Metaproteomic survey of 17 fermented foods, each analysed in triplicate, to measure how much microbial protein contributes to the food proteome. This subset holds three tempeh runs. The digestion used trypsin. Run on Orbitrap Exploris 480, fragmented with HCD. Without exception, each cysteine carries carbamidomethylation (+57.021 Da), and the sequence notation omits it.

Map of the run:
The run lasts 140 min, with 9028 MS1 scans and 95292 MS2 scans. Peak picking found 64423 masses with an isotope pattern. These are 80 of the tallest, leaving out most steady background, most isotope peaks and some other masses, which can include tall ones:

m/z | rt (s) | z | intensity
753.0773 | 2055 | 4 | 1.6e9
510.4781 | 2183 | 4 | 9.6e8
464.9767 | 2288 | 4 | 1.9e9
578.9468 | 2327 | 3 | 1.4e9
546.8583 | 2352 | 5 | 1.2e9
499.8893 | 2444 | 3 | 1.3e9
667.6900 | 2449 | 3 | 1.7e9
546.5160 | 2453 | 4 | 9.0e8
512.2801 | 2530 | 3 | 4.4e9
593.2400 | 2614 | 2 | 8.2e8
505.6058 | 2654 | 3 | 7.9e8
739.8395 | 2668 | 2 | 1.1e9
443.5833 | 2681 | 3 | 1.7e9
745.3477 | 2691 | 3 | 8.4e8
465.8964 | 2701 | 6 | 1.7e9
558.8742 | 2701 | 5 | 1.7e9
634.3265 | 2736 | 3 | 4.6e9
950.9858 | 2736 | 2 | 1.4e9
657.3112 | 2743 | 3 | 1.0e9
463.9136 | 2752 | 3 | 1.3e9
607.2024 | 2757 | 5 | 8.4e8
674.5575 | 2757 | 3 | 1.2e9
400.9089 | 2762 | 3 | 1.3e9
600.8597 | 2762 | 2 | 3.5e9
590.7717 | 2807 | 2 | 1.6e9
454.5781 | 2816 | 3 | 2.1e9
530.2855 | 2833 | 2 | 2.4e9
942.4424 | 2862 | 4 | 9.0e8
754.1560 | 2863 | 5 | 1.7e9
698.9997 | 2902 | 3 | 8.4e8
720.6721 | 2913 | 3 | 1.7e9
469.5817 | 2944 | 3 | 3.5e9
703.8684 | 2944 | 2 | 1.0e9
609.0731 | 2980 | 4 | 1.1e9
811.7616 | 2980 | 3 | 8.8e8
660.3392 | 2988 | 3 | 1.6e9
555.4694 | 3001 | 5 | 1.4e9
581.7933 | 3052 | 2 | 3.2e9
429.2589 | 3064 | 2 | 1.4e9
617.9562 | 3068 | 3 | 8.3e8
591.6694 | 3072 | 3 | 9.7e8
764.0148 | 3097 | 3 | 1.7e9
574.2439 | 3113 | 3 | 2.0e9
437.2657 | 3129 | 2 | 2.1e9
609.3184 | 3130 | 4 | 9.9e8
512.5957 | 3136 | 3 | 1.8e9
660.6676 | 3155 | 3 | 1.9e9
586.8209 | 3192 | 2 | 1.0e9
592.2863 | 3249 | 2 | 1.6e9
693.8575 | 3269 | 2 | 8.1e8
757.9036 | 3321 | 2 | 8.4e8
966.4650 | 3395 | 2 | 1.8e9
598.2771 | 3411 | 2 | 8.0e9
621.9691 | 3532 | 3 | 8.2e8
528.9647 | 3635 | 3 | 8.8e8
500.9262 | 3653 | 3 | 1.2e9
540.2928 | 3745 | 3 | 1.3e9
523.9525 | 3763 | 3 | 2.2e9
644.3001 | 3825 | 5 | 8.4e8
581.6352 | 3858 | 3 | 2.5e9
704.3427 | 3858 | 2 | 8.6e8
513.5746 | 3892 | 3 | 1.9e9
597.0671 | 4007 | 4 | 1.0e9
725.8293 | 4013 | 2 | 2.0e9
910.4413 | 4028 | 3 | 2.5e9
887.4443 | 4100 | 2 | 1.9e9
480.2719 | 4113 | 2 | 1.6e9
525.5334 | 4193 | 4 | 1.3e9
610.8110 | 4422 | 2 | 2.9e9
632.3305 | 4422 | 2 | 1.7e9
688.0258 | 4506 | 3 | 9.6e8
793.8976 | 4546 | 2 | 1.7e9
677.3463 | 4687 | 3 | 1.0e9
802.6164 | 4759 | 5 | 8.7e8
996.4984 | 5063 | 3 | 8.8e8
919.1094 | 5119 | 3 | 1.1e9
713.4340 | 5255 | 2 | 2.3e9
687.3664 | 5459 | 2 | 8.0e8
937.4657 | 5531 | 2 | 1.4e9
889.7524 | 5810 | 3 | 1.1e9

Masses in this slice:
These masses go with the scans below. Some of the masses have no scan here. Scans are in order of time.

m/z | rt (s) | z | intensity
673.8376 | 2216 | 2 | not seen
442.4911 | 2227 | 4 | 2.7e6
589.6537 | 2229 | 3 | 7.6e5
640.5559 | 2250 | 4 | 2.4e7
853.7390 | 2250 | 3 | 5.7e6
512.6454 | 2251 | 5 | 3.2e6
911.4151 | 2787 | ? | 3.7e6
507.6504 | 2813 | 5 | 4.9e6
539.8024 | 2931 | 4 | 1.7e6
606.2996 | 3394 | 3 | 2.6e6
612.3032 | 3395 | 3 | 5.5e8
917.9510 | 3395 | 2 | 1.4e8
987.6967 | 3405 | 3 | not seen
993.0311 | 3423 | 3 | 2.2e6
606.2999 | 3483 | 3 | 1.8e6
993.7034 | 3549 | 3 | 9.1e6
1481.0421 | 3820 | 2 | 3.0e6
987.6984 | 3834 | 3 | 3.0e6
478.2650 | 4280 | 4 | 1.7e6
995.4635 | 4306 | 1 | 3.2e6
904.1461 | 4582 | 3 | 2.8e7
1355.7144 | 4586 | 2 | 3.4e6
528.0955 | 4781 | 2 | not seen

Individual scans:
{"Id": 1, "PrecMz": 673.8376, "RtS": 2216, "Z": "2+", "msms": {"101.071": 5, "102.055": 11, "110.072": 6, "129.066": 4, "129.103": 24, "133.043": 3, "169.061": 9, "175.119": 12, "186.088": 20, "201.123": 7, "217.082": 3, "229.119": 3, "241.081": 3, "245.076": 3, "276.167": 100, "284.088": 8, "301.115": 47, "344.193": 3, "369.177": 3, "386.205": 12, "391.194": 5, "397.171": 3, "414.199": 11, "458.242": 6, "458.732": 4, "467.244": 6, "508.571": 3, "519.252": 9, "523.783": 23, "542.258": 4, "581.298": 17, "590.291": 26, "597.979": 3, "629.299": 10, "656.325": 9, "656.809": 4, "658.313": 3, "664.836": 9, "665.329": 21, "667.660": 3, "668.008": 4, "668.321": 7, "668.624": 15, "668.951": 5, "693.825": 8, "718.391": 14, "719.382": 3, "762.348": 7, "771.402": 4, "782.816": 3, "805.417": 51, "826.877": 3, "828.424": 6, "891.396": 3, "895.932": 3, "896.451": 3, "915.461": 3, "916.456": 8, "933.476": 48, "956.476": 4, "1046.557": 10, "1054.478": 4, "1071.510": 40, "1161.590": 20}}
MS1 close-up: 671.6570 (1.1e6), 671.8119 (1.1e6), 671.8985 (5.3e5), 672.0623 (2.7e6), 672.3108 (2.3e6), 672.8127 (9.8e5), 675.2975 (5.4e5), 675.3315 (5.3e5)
Top candidate: GQDIQSKAQDTR, 99%
Peak annotations: 101.071 = imm Q | 169.061 = b2-NH3 | 175.119 = y1 | 186.088 = b2 | 201.123 = DI-CO internal | 217.082 = DT internal | 229.119 = DI internal | 276.167 = y2 | 284.088 = b3-NH3 | 301.115 = b3 | 344.193 = QSK internal | 386.205 = a4 | 391.194 = y3 | 397.171 = b4-NH3 | 414.199 = b4 | 458.242 = y8-H2O++ | 458.732 = y8-NH3++ | 467.244 = y8++ | 519.252 = y4 | 523.783 = y9++ | 542.258 = b5 | 581.298 = y10++ | 590.291 = y5 | 664.836 = precursor-H2O++ | 665.329 = precursor-NH3++ | 718.391 = y6 | 805.417 = y7 | 828.424 = b8 | 915.461 = y8-H2O | 916.456 = y8-NH3 | 933.476 = y8 | 956.476 = b9 | 1046.557 = y9 | 1054.478 = b10-NH3 | 1071.510 = b10 | 1161.590 = y10

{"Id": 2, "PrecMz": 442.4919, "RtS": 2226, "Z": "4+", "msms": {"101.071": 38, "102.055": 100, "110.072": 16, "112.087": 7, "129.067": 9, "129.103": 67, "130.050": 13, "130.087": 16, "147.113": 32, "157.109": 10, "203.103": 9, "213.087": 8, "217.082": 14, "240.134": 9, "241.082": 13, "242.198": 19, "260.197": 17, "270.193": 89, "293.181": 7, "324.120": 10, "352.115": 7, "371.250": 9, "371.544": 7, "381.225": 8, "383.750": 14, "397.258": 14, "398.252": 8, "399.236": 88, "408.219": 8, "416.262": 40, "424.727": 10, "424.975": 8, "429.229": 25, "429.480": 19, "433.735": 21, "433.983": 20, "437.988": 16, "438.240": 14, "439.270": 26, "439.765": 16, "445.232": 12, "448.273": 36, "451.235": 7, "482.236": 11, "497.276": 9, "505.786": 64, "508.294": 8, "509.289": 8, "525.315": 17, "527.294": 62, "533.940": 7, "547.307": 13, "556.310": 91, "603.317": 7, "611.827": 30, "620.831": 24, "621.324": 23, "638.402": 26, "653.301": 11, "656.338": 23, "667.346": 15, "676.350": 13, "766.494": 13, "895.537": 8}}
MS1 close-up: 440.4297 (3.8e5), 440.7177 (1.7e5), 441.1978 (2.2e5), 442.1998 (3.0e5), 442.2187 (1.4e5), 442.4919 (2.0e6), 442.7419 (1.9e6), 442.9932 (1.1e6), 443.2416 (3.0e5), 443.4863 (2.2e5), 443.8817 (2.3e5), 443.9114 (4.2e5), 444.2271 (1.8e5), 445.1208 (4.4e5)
Top candidate: RLEQETDEKIQHLK, 99%
Peak annotations: 101.071 = imm Q | 102.055 = imm E | 110.072 = imm H | 112.087 = imm R-NH3 | 129.103 = y1-H2O | 130.087 = y1-NH3 | 147.113 = y1 | 217.082 = TD internal | 242.198 = a2 | 260.197 = y2 | 270.193 = b2 | 381.225 = b3-H2O | 383.750 = y6++ | 397.258 = y3 | 399.236 = b3 | 437.988 = precursor-H2O++++ | 438.240 = precursor-H2O++++ M+1 | 439.270 = y7-H2O++ | 448.273 = y7++ | 497.276 = y8-NH3++ | 505.786 = y8++ | 508.294 = y4-NH3 | 525.315 = y4 | 527.294 = b4 | 547.307 = y9-H2O++ | 556.310 = y9++ | 611.827 = y10-H2O++ | 620.831 = y10++ | 638.402 = y5 | 656.338 = b5 | 676.350 = y11-NH3++ | 766.494 = y6 | 895.537 = y7

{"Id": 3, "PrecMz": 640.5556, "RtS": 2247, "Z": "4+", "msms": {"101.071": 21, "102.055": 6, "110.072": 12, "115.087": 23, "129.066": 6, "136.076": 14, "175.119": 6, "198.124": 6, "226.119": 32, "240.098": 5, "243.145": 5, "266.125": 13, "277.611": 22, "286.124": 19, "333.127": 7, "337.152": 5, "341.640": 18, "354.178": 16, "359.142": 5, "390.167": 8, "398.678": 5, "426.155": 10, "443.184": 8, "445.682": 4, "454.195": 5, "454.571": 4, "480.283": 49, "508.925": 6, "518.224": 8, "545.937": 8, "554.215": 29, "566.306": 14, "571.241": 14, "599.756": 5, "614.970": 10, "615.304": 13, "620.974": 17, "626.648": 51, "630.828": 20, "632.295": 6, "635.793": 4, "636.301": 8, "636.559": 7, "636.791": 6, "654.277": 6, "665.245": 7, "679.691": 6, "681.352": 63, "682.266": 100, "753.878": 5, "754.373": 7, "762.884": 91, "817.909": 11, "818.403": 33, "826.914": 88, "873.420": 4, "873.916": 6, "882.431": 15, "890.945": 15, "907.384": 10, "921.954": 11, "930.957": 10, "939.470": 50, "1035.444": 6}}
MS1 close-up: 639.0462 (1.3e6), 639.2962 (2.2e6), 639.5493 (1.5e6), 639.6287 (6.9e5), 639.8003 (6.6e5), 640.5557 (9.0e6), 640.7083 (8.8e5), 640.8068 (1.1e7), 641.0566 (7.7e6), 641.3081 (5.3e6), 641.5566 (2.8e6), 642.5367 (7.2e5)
Top candidate: HQCQQPQQYTEGDKRVCLQR, 99%
Peak annotations: 101.071 = imm Q | 102.055 = imm E | 110.072 = imm H | 136.076 = imm Y | 175.119 = y1 | 198.124 = QP-CO internal | 226.119 = QP internal | 266.125 = b2 | 277.611 = b4++ | 333.127 = b5-NH3++ | 341.640 = b5++ | 354.178 = QQP internal | 390.167 = b6++ | 426.155 = b3 | 445.682 = b7-NH3++ | 454.195 = b7++ | 454.571 = y11+++ | 480.283 = y7++ | 508.925 = y12+++ | 518.224 = b8++ | 554.215 = b4 | 566.306 = y9++ | 599.756 = b9++ | 626.648 = y15+++ | 630.828 = y10++ | 636.301 = precursor-NH3++++ | 665.245 = b5-NH3 | 681.352 = y11++ | 753.878 = y12-H2O++ | 754.373 = y12-NH3++ | 762.884 = y12++ | 817.909 = y13-H2O++ | 818.403 = y13-NH3++ | 826.914 = y13++ | 882.431 = y14-NH3++ | 890.945 = y14++ | 907.384 = b7 | 930.957 = y15-NH3++ | 939.470 = y15++ | 1035.444 = b8

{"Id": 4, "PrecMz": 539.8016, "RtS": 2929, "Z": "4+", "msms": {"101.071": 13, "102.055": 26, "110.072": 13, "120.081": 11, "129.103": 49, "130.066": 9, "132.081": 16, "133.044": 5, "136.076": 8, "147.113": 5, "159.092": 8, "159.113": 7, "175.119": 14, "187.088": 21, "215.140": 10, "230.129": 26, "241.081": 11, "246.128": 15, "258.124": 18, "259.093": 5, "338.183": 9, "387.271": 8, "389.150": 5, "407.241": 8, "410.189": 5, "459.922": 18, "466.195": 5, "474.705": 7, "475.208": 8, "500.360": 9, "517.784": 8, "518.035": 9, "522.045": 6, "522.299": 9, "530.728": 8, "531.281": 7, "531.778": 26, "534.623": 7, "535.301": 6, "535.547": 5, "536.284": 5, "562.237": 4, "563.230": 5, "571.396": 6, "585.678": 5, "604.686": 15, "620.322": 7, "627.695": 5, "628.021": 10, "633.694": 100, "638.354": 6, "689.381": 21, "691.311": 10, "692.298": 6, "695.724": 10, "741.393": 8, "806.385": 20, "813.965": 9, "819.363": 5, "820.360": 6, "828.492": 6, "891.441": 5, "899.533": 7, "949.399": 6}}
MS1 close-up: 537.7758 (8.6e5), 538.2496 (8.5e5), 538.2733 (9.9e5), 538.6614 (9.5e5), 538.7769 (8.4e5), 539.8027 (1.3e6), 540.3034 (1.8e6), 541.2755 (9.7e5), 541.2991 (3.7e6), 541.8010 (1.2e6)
Top candidate: AWSGKEENVKKAQEALLVR, 99%
Peak annotations: 101.071 = imm Q | 102.055 = imm E | 159.092 = imm W | 175.119 = y1 | 230.129 = a2 | 258.124 = b2 | 387.271 = y3 | 500.360 = y4 | 522.045 = y18++++ | 522.299 = y18++++ M+1 | 535.301 = precursor-H2O++++ | 535.547 = precursor-NH3++++ | 571.396 = y5 | 585.678 = y15+++ | 604.686 = y16+++ | 620.322 = b11-H2O++ | 633.694 = y17+++ | 695.724 = y18+++ | 813.965 = y14++ | 828.492 = y7 | 899.533 = y8

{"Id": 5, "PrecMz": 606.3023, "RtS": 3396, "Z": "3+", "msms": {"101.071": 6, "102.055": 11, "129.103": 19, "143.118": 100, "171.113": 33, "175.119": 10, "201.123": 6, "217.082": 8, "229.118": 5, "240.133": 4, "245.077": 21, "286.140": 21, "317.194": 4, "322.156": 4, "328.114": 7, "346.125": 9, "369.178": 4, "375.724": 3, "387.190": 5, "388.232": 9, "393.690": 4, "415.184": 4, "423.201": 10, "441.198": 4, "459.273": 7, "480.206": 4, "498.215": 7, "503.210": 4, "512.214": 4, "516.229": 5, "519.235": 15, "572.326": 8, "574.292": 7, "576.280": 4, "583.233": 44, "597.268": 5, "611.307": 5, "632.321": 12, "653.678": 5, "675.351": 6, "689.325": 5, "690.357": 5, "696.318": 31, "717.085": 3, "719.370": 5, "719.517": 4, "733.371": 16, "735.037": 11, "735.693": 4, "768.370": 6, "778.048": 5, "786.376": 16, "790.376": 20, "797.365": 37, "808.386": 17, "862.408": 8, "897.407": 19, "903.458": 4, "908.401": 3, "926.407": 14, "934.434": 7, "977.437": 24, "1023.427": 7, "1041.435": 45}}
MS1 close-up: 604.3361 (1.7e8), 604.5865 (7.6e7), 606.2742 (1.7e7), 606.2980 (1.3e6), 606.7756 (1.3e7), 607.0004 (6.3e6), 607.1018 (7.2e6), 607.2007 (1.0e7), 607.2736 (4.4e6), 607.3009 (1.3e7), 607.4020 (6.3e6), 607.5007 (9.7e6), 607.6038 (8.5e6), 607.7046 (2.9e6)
Top candidate: EVIHD[-18.0106]VDIQPDDAAAAR, 40%; else EVIHDVD[-18.0106]IQPDDAAAAR, 25%; else anything else, 35%
Peak annotations, assuming the first: 101.071 = imm Q | 102.055 = a1 | 175.119 = y1 | 201.123 = a2 | 229.118 = b2 | 240.133 = b4++ | 317.194 = y3 | 388.232 = y4 | 393.690 = y8++ | 459.273 = y5 | 574.292 = y6 | 576.280 = b5 | 675.351 = b6 | 689.325 = y7 | 768.370 = y8-H2O | 786.376 = y8 | 790.376 = b7 | 897.407 = y9-NH3 | 903.458 = b8

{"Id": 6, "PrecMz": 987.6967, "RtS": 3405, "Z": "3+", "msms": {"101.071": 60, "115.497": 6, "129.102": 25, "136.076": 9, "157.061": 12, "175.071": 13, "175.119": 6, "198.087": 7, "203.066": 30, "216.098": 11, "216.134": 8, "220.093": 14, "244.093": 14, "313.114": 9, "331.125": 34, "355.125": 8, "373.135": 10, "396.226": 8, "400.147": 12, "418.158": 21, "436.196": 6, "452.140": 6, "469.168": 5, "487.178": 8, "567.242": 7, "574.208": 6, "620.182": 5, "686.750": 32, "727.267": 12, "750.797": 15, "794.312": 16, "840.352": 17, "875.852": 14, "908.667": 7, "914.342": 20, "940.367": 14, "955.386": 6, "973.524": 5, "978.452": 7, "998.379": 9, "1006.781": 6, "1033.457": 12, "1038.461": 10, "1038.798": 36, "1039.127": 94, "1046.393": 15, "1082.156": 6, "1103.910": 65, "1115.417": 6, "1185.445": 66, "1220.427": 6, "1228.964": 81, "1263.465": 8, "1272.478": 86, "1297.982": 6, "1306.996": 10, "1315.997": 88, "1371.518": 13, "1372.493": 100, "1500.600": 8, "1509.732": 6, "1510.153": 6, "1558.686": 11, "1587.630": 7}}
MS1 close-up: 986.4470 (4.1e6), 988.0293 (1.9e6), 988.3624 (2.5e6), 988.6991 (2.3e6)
Top candidate: SDQSSSYDD[-18.0106]DEYSKPCCDLCMCTR, 40%; else SDQSSSYDDD[-18.0106]EYSKPCCDLCMCTR, 40%; else anything else, 20%
Peak annotations, assuming the first: 101.071 = imm Q | 136.076 = imm Y | 175.071 = a2 | 175.119 = y1 | 198.087 = QS-H2O internal | 203.066 = b2 | 216.098 = QS internal | 216.134 = SK internal | 244.093 = DQ internal | 313.114 = b3-H2O | 331.125 = b3 | 400.147 = b4-H2O | 418.158 = b4 | 436.196 = y3 | 487.178 = b5-H2O | 567.242 = y4 | 574.208 = b6-H2O | 686.750 = y10++ | 727.267 = y5 | 750.797 = y11++ | 794.312 = y12++ | 840.352 = y6 | 875.852 = y13++ | 940.367 = y14++ | 955.386 = y7 | 1046.393 = y16++ | 1103.910 = y17++ | 1115.417 = y8 | 1185.445 = y18++ | 1220.427 = y19-NH3++ | 1228.964 = y19++ | 1263.465 = b21++ | 1272.478 = y20++ | 1306.996 = y21-H2O++ | 1315.997 = y21++ | 1371.518 = y22-NH3++ | 1372.493 = y10 | 1500.600 = y11 | 1587.630 = y12

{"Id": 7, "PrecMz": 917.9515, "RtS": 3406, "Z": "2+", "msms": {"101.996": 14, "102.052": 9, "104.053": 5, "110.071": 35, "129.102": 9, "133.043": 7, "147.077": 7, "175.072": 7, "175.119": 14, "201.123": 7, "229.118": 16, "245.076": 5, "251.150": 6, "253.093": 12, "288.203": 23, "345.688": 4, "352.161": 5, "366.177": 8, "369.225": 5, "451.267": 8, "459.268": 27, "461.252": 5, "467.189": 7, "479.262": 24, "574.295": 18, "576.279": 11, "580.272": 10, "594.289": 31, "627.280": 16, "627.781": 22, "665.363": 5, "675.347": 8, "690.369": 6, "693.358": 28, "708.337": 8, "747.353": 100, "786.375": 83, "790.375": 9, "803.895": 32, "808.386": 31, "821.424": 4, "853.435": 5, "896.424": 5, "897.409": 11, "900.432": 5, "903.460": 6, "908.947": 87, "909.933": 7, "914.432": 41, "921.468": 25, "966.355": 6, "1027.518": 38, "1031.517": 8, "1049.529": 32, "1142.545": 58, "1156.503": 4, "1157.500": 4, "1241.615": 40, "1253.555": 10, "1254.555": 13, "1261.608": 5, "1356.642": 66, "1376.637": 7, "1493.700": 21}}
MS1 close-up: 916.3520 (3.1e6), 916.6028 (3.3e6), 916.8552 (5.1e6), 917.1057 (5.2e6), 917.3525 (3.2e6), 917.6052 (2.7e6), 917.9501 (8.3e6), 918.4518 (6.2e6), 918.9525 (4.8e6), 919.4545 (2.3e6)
Top candidate: EVIHDVDIQPDDAAAAR, 99%
Peak annotations: 110.071 = imm H | 175.119 = y1 | 201.123 = a2 | 229.118 = b2 | 251.150 = IH internal | 253.093 = HD internal | 352.161 = HDV internal | 366.177 = IHD internal | 451.267 = a4 | 459.268 = y5 | 461.252 = b4-H2O | 467.189 = HDVD internal | 479.262 = b4 | 574.295 = y6 | 576.279 = b5-H2O | 594.289 = b5 | 665.363 = a6 | 675.347 = b6-H2O | 693.358 = b6 | 747.353 = y14++ | 786.375 = y8 | 790.375 = b7-H2O | 803.895 = y15++ | 808.386 = b7 | 853.435 = y16++ | 896.424 = y9-H2O | 897.409 = y9-NH3 | 903.460 = b8-H2O | 908.947 = precursor-H2O++ | 914.432 = y9 | 921.468 = b8 | 1027.518 = y10 | 1031.517 = b9-H2O | 1049.529 = b9 | 1142.545 = y11 | 1241.615 = y12 | 1261.608 = b11 | 1356.642 = y13 | 1376.637 = b12 | 1493.700 = y14

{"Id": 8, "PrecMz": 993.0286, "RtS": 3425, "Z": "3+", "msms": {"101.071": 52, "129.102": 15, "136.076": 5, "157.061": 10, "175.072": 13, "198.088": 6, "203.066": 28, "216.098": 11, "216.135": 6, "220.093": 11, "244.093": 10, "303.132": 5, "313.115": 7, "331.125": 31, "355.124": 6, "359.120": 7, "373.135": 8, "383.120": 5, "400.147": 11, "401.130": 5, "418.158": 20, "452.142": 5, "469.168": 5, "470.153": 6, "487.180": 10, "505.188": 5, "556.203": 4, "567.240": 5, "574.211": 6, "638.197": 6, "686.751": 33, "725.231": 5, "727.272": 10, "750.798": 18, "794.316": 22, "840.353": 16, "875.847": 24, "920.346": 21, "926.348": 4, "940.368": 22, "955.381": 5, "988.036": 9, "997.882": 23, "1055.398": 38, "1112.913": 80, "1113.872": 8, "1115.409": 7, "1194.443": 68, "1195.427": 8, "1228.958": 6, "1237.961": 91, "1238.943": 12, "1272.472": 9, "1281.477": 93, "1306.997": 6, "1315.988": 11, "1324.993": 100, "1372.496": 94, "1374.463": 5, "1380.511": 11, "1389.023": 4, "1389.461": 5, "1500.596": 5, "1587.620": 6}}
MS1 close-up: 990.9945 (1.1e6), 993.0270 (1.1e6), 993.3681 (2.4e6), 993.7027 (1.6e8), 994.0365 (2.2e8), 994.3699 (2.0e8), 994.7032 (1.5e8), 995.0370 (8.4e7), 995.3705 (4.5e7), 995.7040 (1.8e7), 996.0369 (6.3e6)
Top candidate: SDQSS[-18.0106]SYDDDEYSKP[+15.9949]CCDLCMCTR, 40%; else anything else, 60%
Peak annotations: 101.071 = imm Q | 136.076 = imm Y | 175.072 = a2 | 203.066 = b2 | 303.132 = a3 | 313.115 = b3-H2O | 331.125 = b3 | 400.147 = b4-H2O | 401.130 = b4-NH3 | 418.158 = b4 | 469.168 = b5-H2O | 470.153 = b5-NH3 | 487.180 = b5 | 556.203 = b6-H2O | 567.240 = y4 | 574.211 = b6 | 727.272 = y5 | 840.353 = y6 | 955.381 = y7 | 1115.409 = y8 | 1374.463 = b12

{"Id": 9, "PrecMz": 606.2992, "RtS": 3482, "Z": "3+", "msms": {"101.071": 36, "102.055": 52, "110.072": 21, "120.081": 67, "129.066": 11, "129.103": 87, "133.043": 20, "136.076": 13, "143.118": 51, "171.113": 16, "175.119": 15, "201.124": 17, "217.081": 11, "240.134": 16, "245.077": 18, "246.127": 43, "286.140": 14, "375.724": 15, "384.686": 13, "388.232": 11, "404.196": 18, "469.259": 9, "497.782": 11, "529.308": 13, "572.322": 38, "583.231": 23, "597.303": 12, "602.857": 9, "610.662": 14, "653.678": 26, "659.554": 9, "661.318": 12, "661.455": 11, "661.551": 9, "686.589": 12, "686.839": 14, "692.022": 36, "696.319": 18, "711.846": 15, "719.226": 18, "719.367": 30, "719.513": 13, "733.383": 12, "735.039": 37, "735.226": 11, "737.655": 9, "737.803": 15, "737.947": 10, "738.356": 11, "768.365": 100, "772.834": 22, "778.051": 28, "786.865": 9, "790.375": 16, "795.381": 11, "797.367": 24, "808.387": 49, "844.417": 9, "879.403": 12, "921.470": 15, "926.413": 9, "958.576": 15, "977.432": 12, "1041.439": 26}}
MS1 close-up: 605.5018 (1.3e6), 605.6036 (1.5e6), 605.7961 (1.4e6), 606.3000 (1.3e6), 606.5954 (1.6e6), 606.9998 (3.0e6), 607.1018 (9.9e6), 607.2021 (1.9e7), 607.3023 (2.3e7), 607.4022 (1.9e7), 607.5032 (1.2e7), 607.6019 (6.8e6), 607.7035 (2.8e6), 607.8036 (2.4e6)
Top candidate: EVIHDVDIQPD[-18.0106]DAAAAR, 45%; else EVIHDVDIQPDD[-18.0106]AAAAR, 45%
Peak annotations, assuming the first: 101.071 = imm Q | 102.055 = a1 | 110.072 = imm H | 175.119 = y1 | 201.124 = a2 | 240.134 = b4++ | 384.686 = y8++ | 388.232 = y4 | 738.356 = y14++ | 768.365 = y8 | 790.375 = b7-H2O | 808.387 = b7 | 879.403 = y9-NH3 | 921.470 = b8

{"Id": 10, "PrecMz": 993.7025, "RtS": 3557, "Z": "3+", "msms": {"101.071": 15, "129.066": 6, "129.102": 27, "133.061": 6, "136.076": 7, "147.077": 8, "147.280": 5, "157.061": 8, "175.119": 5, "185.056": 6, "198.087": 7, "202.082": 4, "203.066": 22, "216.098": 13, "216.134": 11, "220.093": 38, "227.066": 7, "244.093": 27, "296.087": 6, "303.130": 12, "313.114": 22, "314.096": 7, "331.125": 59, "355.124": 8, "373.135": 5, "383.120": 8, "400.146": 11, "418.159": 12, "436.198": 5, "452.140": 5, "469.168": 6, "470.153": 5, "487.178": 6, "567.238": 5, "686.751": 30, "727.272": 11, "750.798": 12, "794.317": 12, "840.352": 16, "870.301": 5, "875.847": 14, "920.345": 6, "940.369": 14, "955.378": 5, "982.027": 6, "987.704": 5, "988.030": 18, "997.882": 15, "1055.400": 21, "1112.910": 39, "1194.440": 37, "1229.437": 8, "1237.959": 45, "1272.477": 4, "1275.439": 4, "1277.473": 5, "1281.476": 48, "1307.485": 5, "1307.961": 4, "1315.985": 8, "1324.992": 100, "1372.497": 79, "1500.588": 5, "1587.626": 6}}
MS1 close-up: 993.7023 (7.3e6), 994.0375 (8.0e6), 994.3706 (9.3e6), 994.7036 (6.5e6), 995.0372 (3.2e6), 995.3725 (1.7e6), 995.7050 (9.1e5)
Top candidate: SDQSSSYDDDEYSKPCCDLCMCTR, 99%
Peak annotations: 101.071 = imm Q | 136.076 = imm Y | 175.119 = y1 | 185.056 = b2-H2O | 198.087 = QS-H2O internal | 203.066 = b2 | 216.098 = QS internal | 216.134 = SK internal | 244.093 = DQ internal | 303.130 = a3 | 313.114 = b3-H2O | 314.096 = b3-NH3 | 331.125 = b3 | 400.146 = b4-H2O | 418.159 = b4 | 436.198 = y3 | 487.178 = b5-H2O | 567.238 = y4 | 686.751 = y10++ | 727.272 = y5 | 750.798 = y11++ | 794.317 = y12++ | 840.352 = y6 | 875.847 = y13++ | 940.369 = y14++ | 955.378 = y7 | 987.704 = precursor-H2O+++ | 988.030 = precursor-NH3+++ | 997.882 = y15++ | 1055.400 = y16++ | 1112.910 = y17++ | 1194.440 = y18++ | 1229.437 = y19-NH3++ | 1237.959 = y19++ | 1272.477 = y20-H2O++ | 1275.439 = y9 | 1281.476 = y20++ | 1315.985 = y21-H2O++ | 1324.992 = y21++ | 1372.497 = y10 | 1500.588 = y11 | 1587.626 = y12

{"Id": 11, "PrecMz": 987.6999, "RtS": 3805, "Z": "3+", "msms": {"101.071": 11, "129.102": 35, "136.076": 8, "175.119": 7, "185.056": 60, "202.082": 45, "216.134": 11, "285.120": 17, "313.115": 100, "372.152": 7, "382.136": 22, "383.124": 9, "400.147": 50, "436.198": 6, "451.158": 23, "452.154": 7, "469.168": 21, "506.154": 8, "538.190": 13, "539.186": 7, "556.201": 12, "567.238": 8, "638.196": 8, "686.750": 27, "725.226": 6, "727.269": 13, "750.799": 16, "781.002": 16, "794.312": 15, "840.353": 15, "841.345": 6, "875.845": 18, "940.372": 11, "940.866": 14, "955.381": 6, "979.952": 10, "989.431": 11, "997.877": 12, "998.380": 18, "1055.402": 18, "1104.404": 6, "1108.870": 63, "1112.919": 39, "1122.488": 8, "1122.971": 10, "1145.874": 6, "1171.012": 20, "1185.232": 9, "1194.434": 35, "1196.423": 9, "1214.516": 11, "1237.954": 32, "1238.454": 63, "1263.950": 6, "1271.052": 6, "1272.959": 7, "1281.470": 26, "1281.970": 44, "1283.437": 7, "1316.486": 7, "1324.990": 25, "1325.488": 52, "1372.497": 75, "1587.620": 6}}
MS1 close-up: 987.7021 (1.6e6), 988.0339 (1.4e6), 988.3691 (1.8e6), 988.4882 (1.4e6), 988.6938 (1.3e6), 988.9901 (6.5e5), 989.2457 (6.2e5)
Relative to scan 10, the neutral mass is about 18.01 Da lighter. The peaks in common include that scan's y14++, y15++, y16++, y17++, y18++, y19++, y20++ and y21++. Moved by the same mass: that scan's b2 to 185.056, b3 to 313.115, b4 to 400.147.
Top candidate: S[-18.0106]DQSSSYDDDEYSKPCCDLCMCTR, 55%; else SD[-18.0106]QSSSYDDDEYSKPCCDLCMCTR, 30%
Peak annotations, assuming the first: 101.071 = imm Q | 136.076 = imm Y | 175.119 = y1 | 185.056 = b2 | 216.134 = SK internal | 285.120 = a3 | 313.115 = b3 | 372.152 = a4 | 382.136 = b4-H2O | 383.124 = b4-NH3 | 400.147 = b4 | 436.198 = y3 | 469.168 = b5-H2O | 556.201 = b6-H2O | 567.238 = y4 | 686.750 = y10++ | 727.269 = y5 | 750.799 = y11++ | 794.312 = y12++ | 840.353 = y6 | 875.845 = y13++ | 940.372 = y14++ | 940.866 = y14++ M+1 | 955.381 = y7 | 997.877 = y15++ | 998.380 = y15++ M+1 | 1055.402 = y16++ | 1104.404 = y17-NH3++ | 1112.919 = y17++ | 1194.434 = y18++ | 1237.954 = y19++ | 1238.454 = y19++ M+1 | 1272.959 = y20-NH3++ | 1281.470 = y20++ | 1281.970 = y20++ M+1 | 1316.486 = y21-NH3++ | 1324.990 = y21++ | 1325.488 = y21++ M+1 | 1372.497 = y10 | 1587.620 = y12

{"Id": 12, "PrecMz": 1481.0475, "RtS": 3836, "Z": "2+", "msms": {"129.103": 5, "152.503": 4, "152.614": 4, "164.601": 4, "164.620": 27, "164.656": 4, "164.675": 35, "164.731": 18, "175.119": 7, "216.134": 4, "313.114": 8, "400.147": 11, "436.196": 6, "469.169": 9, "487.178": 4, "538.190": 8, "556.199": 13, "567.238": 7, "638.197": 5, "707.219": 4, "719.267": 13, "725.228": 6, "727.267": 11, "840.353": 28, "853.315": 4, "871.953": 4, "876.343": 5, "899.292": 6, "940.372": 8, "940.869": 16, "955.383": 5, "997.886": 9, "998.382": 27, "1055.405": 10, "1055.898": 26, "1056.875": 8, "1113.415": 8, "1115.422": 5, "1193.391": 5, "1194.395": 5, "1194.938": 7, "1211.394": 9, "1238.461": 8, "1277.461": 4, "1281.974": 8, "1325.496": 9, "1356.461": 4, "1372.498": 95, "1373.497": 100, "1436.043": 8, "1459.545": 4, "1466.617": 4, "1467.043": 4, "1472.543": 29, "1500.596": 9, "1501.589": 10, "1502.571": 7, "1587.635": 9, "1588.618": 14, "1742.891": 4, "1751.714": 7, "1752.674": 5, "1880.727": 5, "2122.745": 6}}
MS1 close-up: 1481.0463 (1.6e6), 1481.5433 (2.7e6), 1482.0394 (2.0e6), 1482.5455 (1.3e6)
Top candidate: S[-18.0106]DQSSSYDDDEYSKPCCDLCMCTR, 45%; else SD[-18.0106]QSSSYDDDEYSKPCCDLCMCTR, 25%; else SDQS[-18.0106]SSYDDDEYSKPCCDLCMCTR, 10%; else SDQSS[-18.0106]SYDDDEYSKPCCDLCMCTR, 10%
Peak annotations, assuming the first: 175.119 = y1 | 216.134 = SK internal | 313.114 = b3 | 400.147 = b4 | 436.196 = y3 | 469.169 = b5-H2O | 487.178 = b5 | 556.199 = b6-H2O | 567.238 = y4 | 719.267 = b7-H2O | 727.267 = y5 | 840.353 = y6 | 940.372 = y14++ | 940.869 = y14++ M+1 | 955.383 = y7 | 997.886 = y15++ | 1055.405 = y16++ | 1115.422 = y8 | 1193.391 = b11-H2O | 1194.395 = b11-H2O M+1 | 1211.394 = b11 | 1356.461 = b12-H2O | 1372.498 = y10 | 1373.497 = y10 M+1 | 1472.543 = precursor-NH3++ | 1500.596 = y11 | 1501.589 = y11 M+1 | 1587.635 = y12

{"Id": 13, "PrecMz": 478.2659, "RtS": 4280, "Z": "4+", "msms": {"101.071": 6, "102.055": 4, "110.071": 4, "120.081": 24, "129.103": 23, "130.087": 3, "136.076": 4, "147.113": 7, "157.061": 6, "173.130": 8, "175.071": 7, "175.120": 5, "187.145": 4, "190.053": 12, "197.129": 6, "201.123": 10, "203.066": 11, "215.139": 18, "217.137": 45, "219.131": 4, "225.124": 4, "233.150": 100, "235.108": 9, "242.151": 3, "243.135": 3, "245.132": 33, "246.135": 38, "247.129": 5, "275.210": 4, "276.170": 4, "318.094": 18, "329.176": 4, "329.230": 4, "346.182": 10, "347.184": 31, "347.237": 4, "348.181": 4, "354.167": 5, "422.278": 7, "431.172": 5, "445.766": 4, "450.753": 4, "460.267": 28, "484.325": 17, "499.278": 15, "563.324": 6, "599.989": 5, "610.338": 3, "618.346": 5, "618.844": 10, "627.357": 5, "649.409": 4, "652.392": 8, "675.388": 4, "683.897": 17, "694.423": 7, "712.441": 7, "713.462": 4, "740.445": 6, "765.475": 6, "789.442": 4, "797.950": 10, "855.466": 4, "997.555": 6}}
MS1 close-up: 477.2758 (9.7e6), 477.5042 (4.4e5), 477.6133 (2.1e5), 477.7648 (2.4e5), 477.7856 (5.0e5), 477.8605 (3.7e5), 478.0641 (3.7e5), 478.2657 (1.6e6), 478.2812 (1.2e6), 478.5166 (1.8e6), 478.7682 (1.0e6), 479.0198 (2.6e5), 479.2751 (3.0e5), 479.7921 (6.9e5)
Top candidate: LSDDLLQKSNFNIFKK, 99%
Peak annotations: 101.071 = imm Q | 120.081 = imm F | 129.103 = y1-H2O | 130.087 = y1-NH3 | 147.113 = y1 | 173.130 = a2 | 201.123 = b2 | 217.137 = y5+++ | 275.210 = y2 | 318.094 = SDD internal | 422.278 = y3 | 431.172 = b4 | 499.278 = y8++ | 563.324 = y9++ | 618.346 = y10-H2O++ | 618.844 = y10-NH3++ | 627.357 = y10++ | 649.409 = y5 | 675.388 = y11-NH3++ | 683.897 = y11++ | 740.445 = y12++ | 789.442 = y13-NH3++ | 797.950 = y13++ | 855.466 = y14++ | 997.555 = y8

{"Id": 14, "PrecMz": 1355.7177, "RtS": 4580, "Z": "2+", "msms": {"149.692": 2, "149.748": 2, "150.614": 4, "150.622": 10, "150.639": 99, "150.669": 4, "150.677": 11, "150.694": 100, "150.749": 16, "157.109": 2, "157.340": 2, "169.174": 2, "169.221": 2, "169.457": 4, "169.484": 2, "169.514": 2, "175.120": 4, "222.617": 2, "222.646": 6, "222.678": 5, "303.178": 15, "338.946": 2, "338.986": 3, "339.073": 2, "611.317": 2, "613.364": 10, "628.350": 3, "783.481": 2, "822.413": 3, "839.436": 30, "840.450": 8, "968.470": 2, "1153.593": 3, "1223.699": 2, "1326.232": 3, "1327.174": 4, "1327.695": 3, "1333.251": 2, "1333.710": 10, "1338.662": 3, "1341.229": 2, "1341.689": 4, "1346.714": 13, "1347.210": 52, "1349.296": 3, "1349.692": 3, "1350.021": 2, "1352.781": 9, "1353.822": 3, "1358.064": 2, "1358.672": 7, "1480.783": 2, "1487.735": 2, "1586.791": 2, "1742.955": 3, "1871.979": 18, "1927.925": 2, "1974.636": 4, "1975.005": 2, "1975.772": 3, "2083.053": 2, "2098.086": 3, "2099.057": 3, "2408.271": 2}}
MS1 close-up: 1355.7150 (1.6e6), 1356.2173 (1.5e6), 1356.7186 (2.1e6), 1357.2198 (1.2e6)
Top candidate: RIITEAVGGQVVEQYVEPNPVEAGR, 90%
Peak annotations: 157.109 = y1-H2O | 175.120 = y1 | 303.178 = y3 | 611.317 = y6-NH3 | 613.364 = b5 | 628.350 = y6 | 783.481 = b7 | 822.413 = y8-NH3 | 839.436 = y8 | 968.470 = y9 | 1223.699 = b12 | 1346.714 = precursor-H2O++ | 1347.210 = precursor-NH3++ | 1358.672 = y12 | 1480.783 = b14 | 1487.735 = y13 | 1586.791 = y14 | 1742.955 = b16 | 1871.979 = b17 | 1927.925 = y18 | 2083.053 = b19 | 2098.086 = y20 | 2408.271 = b22

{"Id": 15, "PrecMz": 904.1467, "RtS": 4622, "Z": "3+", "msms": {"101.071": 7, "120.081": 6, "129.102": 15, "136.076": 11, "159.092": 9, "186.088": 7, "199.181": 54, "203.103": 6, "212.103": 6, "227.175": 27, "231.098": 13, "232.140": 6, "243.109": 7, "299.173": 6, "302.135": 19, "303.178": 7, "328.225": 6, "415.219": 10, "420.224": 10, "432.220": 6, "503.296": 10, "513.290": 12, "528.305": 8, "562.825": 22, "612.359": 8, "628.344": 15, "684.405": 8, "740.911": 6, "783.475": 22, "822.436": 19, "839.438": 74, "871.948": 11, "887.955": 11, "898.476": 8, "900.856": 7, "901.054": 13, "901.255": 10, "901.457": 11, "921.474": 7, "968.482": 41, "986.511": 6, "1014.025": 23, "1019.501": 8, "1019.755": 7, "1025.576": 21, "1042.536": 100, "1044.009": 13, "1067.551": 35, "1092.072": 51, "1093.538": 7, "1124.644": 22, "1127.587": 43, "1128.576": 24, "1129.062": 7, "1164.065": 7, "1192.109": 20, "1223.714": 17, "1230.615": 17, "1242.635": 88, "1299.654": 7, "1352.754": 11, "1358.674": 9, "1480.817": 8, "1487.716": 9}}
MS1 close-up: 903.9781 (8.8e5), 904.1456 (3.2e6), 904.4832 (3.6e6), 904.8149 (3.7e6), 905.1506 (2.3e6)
The same neutral mass as scan 14, at another charge. Recurring here: scan 14's b7, b12, y3, y6, y8, y9, y12 and y13.
Top candidate: RIITEAVGGQVVEQYVEPNPVEAGR, 99%
Peak annotations: 101.071 = imm Q | 136.076 = imm Y | 232.140 = y2 | 243.109 = GGQ internal | 302.135 = TEA internal | 303.178 = y3 | 328.225 = IIT internal | 415.219 = ITEA internal | 420.224 = y8++ | 432.220 = y4 | 513.290 = b10++ | 562.825 = b11++ | 612.359 = b12++ | 628.344 = y6 | 684.405 = b6 | 740.911 = b14++ | 783.475 = b7 | 822.436 = b15++ | 839.438 = y8 | 898.476 = precursor-NH3+++ | 968.482 = y9 | 1014.025 = y19++ | 1025.576 = b10 | 1067.551 = y10 | 1124.644 = b11 | 1223.714 = b12 | 1230.615 = y11 | 1352.754 = b13 | 1358.674 = y12 | 1480.817 = b14 | 1487.716 = y13

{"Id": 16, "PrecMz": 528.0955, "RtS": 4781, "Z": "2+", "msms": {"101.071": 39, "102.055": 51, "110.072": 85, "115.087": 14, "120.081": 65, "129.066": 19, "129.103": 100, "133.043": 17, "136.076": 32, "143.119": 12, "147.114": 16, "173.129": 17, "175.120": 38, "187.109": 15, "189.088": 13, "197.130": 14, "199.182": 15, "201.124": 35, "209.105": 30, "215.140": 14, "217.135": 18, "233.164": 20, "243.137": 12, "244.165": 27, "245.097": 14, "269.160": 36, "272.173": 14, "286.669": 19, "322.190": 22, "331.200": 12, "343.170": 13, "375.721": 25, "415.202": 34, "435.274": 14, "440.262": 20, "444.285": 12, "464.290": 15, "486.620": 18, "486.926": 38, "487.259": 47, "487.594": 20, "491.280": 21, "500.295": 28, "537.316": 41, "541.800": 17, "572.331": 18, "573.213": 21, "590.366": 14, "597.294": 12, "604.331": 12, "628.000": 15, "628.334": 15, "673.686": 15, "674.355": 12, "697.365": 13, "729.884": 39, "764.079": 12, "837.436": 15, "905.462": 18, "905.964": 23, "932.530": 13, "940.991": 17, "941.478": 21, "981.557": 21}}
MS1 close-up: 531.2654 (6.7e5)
Top candidate: no reliable match

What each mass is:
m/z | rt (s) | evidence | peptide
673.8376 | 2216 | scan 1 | GQDIQSKAQDTR
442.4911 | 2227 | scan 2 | RLEQETDEKIQHLK
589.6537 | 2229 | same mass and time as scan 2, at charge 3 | RLEQETDEKIQHLK
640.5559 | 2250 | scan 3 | HQCQQPQQYTEGDKRVCLQR
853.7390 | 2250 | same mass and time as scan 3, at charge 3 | HQCQQPQQYTEGDKRVCLQR
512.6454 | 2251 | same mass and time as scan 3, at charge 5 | HQCQQPQQYTEGDKRVCLQR
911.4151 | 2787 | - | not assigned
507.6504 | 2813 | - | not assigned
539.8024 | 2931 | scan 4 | AWSGKEENVKKAQEALLVR
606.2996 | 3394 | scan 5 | EVIHD[-18.0106]VDIQPDDAAAAR (only a guess)
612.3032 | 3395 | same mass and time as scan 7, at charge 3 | EVIHDVDIQPDDAAAAR
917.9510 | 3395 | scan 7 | EVIHDVDIQPDDAAAAR
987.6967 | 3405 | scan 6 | SDQSSSYDD[-18.0106]DEYSKPCCDLCMCTR (site uncertain)
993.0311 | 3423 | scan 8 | SDQSS[-18.0106]SYDDDEYSKP[+15.9949]CCDLCMCTR (only a guess)
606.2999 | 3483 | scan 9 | EVIHDVDIQPD[-18.0106]DAAAAR (site uncertain)
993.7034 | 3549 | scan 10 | SDQSSSYDDDEYSKPCCDLCMCTR
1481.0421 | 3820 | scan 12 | S[-18.0106]DQSSSYDDDEYSKPCCDLCMCTR (site uncertain)
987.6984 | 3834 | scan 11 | S[-18.0106]DQSSSYDDDEYSKPCCDLCMCTR (site uncertain)
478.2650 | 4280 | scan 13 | LSDDLLQKSNFNIFKK
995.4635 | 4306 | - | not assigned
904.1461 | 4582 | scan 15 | RIITEAVGGQVVEQYVEPNPVEAGR
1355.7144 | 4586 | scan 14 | RIITEAVGGQVVEQYVEPNPVEAGR
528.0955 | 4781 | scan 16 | not assigned